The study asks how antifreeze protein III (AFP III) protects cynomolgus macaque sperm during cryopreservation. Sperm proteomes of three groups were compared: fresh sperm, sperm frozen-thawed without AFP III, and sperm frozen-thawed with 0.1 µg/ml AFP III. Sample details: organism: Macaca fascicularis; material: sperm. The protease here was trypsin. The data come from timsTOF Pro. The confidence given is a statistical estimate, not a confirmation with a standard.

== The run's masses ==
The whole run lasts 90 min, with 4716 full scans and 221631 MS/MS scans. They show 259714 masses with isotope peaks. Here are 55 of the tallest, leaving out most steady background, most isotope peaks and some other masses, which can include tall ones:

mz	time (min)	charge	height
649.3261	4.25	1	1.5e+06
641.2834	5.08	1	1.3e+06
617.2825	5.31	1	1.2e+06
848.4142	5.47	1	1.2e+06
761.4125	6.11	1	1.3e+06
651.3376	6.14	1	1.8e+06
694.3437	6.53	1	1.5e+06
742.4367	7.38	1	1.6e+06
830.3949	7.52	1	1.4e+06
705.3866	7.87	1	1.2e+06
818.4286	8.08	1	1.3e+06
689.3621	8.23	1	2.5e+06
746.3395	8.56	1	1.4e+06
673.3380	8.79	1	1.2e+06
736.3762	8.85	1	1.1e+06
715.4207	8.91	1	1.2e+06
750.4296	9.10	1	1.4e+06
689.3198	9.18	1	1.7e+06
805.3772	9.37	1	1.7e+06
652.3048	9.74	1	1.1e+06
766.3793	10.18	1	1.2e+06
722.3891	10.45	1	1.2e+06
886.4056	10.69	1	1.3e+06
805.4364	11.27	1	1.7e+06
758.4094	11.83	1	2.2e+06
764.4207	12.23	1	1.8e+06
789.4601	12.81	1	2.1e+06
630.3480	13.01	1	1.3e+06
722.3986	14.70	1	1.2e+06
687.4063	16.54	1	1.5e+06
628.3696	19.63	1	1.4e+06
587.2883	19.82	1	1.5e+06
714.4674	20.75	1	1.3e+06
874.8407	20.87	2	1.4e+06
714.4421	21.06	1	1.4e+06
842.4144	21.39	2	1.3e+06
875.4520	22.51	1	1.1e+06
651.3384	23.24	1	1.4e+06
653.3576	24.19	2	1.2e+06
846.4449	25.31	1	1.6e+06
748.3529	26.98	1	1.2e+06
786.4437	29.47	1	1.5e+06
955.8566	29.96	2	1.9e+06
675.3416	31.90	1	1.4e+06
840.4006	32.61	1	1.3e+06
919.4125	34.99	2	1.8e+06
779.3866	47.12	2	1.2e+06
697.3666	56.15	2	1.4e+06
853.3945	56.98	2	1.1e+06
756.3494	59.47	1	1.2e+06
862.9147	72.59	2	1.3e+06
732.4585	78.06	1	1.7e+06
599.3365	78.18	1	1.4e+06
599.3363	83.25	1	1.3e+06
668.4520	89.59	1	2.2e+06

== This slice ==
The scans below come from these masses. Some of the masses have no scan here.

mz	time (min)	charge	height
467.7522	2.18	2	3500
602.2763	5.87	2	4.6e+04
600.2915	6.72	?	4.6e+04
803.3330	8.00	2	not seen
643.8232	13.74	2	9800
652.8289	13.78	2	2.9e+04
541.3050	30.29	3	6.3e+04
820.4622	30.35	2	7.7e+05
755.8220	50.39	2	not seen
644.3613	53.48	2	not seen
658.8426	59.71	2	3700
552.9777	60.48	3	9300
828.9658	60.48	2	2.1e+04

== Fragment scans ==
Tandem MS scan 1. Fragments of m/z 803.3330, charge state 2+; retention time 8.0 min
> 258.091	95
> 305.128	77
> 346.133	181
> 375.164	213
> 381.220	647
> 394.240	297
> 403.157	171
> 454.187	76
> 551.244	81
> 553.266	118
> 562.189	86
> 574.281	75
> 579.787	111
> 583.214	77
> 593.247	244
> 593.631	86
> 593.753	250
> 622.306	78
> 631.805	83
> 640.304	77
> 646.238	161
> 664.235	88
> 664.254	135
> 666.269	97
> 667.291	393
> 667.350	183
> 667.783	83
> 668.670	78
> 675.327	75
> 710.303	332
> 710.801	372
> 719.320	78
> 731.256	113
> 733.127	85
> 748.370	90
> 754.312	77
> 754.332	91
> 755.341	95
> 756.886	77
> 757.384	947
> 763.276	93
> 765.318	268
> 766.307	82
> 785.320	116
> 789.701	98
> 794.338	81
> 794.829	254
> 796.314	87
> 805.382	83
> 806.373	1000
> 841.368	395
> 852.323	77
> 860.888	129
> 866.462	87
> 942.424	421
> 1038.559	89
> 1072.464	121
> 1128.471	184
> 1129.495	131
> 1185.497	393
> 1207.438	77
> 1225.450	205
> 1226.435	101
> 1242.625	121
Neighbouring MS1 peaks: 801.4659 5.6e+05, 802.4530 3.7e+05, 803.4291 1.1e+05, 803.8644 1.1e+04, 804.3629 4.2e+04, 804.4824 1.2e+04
Annotation: 381.22: y3 +PHK, 553.27: y5 +GD, 640.30: y6 +S, 754.33: y7 +N, 841.37: y8 +S, 942.42: y9 +T, 1128.47: y11 +GE, 1185.50: y12 +G, 593.25: y12 2+, 710.30: y14 2+ +SF, 664.25: b7, 765.32: b8 +T, 852.32: b9 +S, 1225.45: b13, 622.31: y6-H2O, 766.31: y15-NH3 2+, 403.16: b4-H2O, 646.24: b7-H2O, 1207.44: b13-H2O, 794.34: precursor-H2O 2+, 794.83: precursor-NH3 2+, 346.13: internal SNSG, 593.75: y12 2+ 13C, 710.80: y14 2+ 13C
Likeliest peptide: GESFGGETSNSGDPHK
Confidence: confident

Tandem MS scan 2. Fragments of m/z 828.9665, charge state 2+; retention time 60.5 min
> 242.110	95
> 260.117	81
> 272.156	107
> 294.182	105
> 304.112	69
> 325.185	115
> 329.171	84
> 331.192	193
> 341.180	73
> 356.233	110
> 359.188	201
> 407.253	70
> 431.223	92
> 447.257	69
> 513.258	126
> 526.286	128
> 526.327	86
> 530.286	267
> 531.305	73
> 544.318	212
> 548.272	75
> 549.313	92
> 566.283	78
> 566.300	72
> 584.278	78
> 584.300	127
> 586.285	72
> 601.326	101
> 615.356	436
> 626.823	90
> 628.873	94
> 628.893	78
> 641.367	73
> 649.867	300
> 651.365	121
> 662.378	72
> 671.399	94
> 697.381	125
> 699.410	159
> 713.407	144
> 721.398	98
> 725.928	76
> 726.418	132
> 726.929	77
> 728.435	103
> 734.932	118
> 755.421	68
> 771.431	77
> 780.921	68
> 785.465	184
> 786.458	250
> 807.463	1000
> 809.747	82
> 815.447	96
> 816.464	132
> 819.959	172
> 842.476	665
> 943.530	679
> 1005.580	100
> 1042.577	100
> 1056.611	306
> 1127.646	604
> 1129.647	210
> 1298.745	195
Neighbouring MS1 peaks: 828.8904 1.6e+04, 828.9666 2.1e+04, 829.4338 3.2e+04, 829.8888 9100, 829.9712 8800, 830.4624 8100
Annotation: 294.18: y2 +FK, 544.32: y4 +HL, 615.36: y5 +A, 728.44: y6 +I, 785.47: y7 +G, 842.48: y8 +G, 943.53: y9 +T, 1056.61: y10 +L, 1127.65: y11 +A, 1298.75: y12 +K(+43.01), 649.87: y12 2+, 699.41: y13 2+ +V, 734.93: y14 2+ +A, 260.12: b3 +STA, 359.19: b4 +V, 530.29: b5 +K(+43.01), 601.33: b6 +A, 815.45: b8 +LT, 1042.58: b11 +GGI, 641.37: y12-NH3 2+, 725.93: y14-H2O 2+, 726.42: y14-NH3 2+, 242.11: b3-H2O, 341.18: b4-H2O, 513.26: b5-NH3, 584.30: b6-NH3, 697.38: b7-NH3, 331.19: a4, 819.96: precursor-H2O 2+, 272.16: internal TAV
Likeliest peptide: STAVK(+43.01)ALTGGIAHLFK
Confidence: fairly confident

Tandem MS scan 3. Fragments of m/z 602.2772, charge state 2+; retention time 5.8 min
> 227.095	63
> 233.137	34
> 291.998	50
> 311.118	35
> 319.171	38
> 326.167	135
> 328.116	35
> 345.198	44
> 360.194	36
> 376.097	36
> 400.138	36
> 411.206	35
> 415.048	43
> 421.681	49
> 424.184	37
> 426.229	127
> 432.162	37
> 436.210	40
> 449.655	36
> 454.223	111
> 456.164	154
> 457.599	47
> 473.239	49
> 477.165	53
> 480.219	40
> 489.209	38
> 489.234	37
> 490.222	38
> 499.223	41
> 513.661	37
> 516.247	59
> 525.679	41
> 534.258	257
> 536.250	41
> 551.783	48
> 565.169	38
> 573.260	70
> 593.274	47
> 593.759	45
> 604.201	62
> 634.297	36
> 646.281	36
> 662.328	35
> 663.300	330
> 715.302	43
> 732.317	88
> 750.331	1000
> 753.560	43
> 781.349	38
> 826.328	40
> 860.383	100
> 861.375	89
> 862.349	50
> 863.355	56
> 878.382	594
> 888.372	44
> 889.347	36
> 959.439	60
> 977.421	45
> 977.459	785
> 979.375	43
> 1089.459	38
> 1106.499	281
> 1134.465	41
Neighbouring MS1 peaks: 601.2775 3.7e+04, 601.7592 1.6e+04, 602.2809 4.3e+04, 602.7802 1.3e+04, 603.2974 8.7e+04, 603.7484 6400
Annotation: 319.17: y3 +SGR, 534.26: y5 +QS, 663.30: y6 +E, 750.33: y7 +S, 878.38: y8 +Q, 977.46: y9 +V, 489.23: y9 2+, 1106.50: y10 +E, 326.17: b3 +PEV, 454.22: b4 +Q, 516.25: y5-H2O, 646.28: y6-NH3, 732.32: y7-H2O, 860.38: y8-H2O, 861.38: y8-NH3, 959.44: y9-H2O, 480.22: y9-H2O 2+, 1089.46: y10-NH3, 436.21: b4-H2O, 426.23: a4, 593.27: precursor-H2O 2+, 593.76: precursor-NH3 2+
Likeliest peptide: PEVQSEQSSGR
Confidence: confident

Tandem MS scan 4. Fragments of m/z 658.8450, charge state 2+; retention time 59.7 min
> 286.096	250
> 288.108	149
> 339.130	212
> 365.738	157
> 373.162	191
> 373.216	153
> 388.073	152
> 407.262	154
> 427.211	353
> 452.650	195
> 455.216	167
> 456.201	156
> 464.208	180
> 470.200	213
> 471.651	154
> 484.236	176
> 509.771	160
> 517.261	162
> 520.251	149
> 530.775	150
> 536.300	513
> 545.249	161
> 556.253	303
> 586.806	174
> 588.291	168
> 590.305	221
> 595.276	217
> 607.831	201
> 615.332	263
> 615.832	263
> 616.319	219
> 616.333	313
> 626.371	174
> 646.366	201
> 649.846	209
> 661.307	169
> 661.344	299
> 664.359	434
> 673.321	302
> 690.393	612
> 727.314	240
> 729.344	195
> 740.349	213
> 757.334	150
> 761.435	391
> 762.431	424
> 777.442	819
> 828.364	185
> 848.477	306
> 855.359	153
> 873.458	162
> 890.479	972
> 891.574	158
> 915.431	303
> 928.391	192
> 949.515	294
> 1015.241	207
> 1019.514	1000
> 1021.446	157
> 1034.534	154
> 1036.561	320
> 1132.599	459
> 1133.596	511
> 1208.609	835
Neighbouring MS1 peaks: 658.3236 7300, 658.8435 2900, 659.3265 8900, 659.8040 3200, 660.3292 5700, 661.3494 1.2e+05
Annotation: 690.39: y6, 761.44: y7 +A, 890.48: y8 +E, 1019.51: y9 +E, 1132.60: y10 +L, 615.33: y11 2+ +P, 427.21: b4, 556.25: b5 +E, 873.46: y8-NH3, 649.85: precursor-H2O 2+, 615.83: y11 2+ 13C, 616.33: y11 2+ 13C2, 1133.60: y10 13C
Likeliest peptide: SPLEEATLSELK
Confidence: confident

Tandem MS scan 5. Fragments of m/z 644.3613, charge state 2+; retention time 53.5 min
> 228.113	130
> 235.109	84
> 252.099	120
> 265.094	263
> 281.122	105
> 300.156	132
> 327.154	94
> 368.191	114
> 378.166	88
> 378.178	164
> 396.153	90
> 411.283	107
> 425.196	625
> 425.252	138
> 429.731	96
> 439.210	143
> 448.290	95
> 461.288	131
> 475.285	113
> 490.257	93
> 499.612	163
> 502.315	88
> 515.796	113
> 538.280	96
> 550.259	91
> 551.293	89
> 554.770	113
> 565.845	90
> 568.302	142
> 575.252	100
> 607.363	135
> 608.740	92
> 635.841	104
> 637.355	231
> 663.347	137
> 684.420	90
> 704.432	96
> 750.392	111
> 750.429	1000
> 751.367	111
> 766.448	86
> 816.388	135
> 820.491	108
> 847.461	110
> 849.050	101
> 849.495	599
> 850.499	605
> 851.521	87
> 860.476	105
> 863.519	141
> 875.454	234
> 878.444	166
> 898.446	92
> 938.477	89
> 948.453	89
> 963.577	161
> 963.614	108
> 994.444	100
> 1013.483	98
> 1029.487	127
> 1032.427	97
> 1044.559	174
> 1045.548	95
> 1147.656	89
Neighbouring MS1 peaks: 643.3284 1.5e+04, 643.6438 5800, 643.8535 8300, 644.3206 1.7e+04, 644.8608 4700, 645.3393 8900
Annotation: 425.20: y3 +YDK, 538.28: y4 +L, 750.43: y6 +LV, 849.50: y7 +V, 425.25: y7 2+, 1147.66: y11, 863.52: b10, 635.84: precursor-NH3 2+, 850.50: y7 13C
Likeliest peptide: GT(-18.01)GGALVLVLYDK
Confidence: fairly confident

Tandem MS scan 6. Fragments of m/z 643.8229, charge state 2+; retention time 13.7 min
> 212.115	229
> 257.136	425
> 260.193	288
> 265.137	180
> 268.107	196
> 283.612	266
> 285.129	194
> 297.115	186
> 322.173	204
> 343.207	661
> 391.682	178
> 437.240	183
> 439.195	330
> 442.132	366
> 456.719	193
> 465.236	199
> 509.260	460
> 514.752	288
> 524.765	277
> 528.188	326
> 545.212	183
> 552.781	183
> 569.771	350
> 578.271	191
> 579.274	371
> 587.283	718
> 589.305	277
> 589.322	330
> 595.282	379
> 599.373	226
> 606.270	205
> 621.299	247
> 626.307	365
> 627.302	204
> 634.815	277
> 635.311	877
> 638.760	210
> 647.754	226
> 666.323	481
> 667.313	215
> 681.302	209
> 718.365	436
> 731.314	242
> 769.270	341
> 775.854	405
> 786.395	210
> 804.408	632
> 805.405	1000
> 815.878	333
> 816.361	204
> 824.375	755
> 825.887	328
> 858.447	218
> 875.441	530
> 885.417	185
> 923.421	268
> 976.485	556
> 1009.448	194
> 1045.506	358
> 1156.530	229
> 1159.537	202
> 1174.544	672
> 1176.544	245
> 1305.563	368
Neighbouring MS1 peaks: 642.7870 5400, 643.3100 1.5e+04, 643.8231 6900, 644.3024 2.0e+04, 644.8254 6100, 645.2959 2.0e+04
Annotation: 260.19: y2 +LK, 589.32: y5 +VDD, 804.41: y7 +SQ, 875.44: y8 +A, 976.49: y9 +T, 1045.51: y10 +S(-18.01), 587.28: y11 2+ +Q, 786.40: y7-H2O, 514.75: y10-NH3 2+, 1156.53: y11-NH3, 578.27: y11-H2O 2+, 465.24: b5-H2O, 681.30: b7-NH3, 1009.45: b10-H2O, 634.82: precursor-H2O 2+, 635.31: precursor-NH3 2+
Likeliest peptide: LQS(-18.01)TASQVDDLK
Confidence: fairly confident

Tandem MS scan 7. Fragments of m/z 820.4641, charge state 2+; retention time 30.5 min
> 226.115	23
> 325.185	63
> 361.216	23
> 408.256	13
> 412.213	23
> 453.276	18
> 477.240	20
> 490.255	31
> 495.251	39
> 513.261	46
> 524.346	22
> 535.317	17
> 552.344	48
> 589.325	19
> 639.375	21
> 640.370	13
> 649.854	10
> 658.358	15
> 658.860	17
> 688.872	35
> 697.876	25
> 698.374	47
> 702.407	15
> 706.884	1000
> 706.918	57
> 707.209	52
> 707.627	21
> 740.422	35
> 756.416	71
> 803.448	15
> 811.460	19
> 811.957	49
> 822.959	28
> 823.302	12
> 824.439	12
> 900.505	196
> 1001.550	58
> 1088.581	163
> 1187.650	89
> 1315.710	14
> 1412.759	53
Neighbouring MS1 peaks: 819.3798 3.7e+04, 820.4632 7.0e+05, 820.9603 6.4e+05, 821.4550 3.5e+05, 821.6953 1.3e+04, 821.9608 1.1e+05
Annotation: 361.22: y3 +VSR, 490.26: y4 +E, 589.33: y5 +V, 702.41: y6 +L, 803.45: y7 +T, 900.51: y8 +P, 1001.55: y9 +T, 1088.58: y10 +S, 1187.65: y11 +V, 1315.71: y12 +Q, 658.36: y12 2+, 1412.76: y13 +P, 706.88: y13 2+, 756.42: y14 2+ +V, 453.28: b4, 552.34: b5 +V, 639.38: b6 +S, 740.42: b7 +T, 697.88: y13-H2O 2+, 698.37: y13-NH3 2+, 535.32: b5-NH3, 524.35: a5, 811.46: precursor-H2O 2+, 811.96: precursor-NH3 2+, 226.12: internal PQ, 325.19: internal VPQ, 412.21: internal PQVS, 513.26: internal PQVST, 658.86: y12 2+ 13C
Likeliest peptide: KVPQVSTPTLVEVSR
Confidence: confident

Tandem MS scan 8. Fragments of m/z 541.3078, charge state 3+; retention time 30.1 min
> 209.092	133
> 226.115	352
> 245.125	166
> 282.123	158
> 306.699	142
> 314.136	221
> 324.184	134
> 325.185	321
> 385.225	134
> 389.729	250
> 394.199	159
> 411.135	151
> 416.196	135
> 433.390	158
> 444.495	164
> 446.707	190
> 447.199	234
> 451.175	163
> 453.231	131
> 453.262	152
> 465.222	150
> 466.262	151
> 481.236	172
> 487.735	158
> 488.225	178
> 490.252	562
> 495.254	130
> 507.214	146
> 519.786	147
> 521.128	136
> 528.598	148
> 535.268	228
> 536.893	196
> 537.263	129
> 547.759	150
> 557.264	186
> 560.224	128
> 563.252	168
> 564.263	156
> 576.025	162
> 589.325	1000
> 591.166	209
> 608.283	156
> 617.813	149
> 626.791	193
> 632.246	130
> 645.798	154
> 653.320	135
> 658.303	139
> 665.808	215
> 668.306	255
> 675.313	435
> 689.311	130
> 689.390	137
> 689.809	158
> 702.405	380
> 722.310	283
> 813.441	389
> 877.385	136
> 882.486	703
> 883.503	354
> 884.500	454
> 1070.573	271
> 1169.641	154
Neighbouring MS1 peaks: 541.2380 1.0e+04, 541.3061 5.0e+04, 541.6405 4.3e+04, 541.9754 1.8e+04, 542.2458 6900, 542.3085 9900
Annotation: none
Likeliest peptide: unassigned

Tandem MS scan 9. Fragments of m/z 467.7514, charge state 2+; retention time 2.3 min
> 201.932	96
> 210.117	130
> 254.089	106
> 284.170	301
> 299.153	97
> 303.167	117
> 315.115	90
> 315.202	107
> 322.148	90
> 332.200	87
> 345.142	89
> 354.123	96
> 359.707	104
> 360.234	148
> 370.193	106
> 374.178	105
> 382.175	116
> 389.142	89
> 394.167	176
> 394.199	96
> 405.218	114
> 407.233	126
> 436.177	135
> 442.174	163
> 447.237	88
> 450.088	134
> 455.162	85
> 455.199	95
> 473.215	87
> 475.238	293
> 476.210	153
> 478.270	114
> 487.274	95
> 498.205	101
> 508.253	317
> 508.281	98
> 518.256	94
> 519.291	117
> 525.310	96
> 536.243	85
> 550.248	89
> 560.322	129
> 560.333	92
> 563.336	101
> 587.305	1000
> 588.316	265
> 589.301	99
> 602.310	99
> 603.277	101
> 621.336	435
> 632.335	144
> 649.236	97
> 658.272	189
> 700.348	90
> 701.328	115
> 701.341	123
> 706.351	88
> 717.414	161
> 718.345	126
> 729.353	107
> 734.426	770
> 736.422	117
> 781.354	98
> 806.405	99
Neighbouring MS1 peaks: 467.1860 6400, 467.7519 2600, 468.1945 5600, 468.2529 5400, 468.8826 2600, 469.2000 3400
Annotation: 284.17: y2 +HK, 508.25: y4 +SH, 621.34: y5 +L, 734.43: y6 +L, 717.41: y6-NH3, 475.24: internal LSHH
Likeliest peptide: AELLSHHK
Confidence: fairly confident

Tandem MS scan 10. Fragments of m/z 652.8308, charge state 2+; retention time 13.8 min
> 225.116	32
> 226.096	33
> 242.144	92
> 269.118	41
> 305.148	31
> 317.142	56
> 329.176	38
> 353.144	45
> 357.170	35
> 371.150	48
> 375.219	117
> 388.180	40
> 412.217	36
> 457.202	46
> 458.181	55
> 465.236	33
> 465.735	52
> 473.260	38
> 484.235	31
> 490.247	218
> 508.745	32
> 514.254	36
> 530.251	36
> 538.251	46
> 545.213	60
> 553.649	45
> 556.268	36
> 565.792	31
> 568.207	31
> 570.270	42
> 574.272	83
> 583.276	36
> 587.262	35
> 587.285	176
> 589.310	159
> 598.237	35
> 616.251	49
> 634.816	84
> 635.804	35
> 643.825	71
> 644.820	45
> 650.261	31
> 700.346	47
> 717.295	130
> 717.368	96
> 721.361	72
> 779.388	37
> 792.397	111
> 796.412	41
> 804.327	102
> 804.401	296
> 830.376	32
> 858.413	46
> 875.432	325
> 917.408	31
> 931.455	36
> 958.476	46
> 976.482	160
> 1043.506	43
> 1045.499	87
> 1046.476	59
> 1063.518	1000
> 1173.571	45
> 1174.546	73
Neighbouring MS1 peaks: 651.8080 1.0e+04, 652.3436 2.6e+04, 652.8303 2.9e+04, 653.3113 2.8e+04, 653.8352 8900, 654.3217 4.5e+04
Compared with scan 6, this peptide measures about 18.02 Da heavier. The peaks in common include scan 6's y5, y7, y8 and y9. Moved by the same mass: that scan's y10 to 1063.52.
Annotation: 375.22: y3 +DLK, 490.25: y4 +D, 589.31: y5 +V, 717.37: y6 +Q, 804.40: y7 +S, 875.43: y8 +A, 976.48: y9 +T, 1063.52: y10 +S, 242.14: b2 +LQ, 329.18: b3 +S, 700.35: y6-NH3, 858.41: y8-NH3, 958.48: y9-H2O, 1045.50: y10-H2O, 1046.48: y10-NH3, 1173.57: y11-H2O, 1174.55: y11-NH3, 587.29: y11-H2O 2+, 225.12: b2-NH3, 412.22: b4-H2O, 484.24: b5-NH3, 570.27: b6-H2O, 643.83: precursor-H2O 2+, 317.14: internal QST, 388.18: internal QSTA, 458.18: internal QVDD
Likeliest peptide: LQSTASQVDDLK
Confidence: confident

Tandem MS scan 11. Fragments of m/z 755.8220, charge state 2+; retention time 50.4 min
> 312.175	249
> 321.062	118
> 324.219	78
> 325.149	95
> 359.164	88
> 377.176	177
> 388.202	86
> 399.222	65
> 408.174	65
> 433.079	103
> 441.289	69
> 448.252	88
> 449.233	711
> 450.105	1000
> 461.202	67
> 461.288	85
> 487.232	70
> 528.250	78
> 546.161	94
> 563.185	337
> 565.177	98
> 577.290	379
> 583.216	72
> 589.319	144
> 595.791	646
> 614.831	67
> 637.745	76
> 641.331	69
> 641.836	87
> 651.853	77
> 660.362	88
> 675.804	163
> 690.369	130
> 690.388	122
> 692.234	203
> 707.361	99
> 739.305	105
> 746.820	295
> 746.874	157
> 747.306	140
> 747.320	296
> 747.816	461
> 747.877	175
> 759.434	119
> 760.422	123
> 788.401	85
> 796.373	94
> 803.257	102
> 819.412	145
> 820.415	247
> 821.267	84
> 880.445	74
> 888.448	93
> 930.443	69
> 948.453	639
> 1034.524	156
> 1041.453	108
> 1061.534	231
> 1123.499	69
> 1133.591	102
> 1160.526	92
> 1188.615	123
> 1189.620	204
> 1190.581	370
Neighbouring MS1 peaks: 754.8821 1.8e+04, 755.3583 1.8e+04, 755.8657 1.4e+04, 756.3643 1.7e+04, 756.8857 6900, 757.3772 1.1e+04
Annotation: 312.18: y2 +HR, 449.23: y3 +H, 577.29: y4 +Q, 690.37: y5 +L, 819.41: y6 +E, 948.45: y7 +E, 1061.53: y8 +L, 1190.58: y9 +E, 595.79: y9 2+, 675.80: y10 2+ +C(+57.02), 321.06: b2 +C(+57.02)C(+57.02), 450.11: b3 +E, 563.19: b4 +L, 692.23: b5 +E, 821.27: b6 +E, 930.44: y7-H2O, 803.26: b6-H2O, 746.82: precursor-H2O 2+, 747.32: precursor-NH3 2+, 747.82: precursor-NH3 2+ 13C
Likeliest peptide: C(+57.02)C(+57.02)ELEELQHHR
Confidence: confident

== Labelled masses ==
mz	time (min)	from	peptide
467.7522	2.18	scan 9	AELLSHHK
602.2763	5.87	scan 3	PEVQSEQSSGR
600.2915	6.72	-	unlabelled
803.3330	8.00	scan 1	GESFGGETSNSGDPHK
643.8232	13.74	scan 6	LQS(-18.01)TASQVDDLK
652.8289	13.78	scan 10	LQSTASQVDDLK
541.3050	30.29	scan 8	unlabelled
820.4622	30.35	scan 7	KVPQVSTPTLVEVSR
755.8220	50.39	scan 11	C(+57.02)C(+57.02)ELEELQHHR
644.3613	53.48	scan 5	GT(-18.01)GGALVLVLYDK
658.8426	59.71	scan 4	SPLEEATLSELK
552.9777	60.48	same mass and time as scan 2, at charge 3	STAVK(+43.01)ALTGGIAHLFK
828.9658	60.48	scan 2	STAVK(+43.01)ALTGGIAHLFK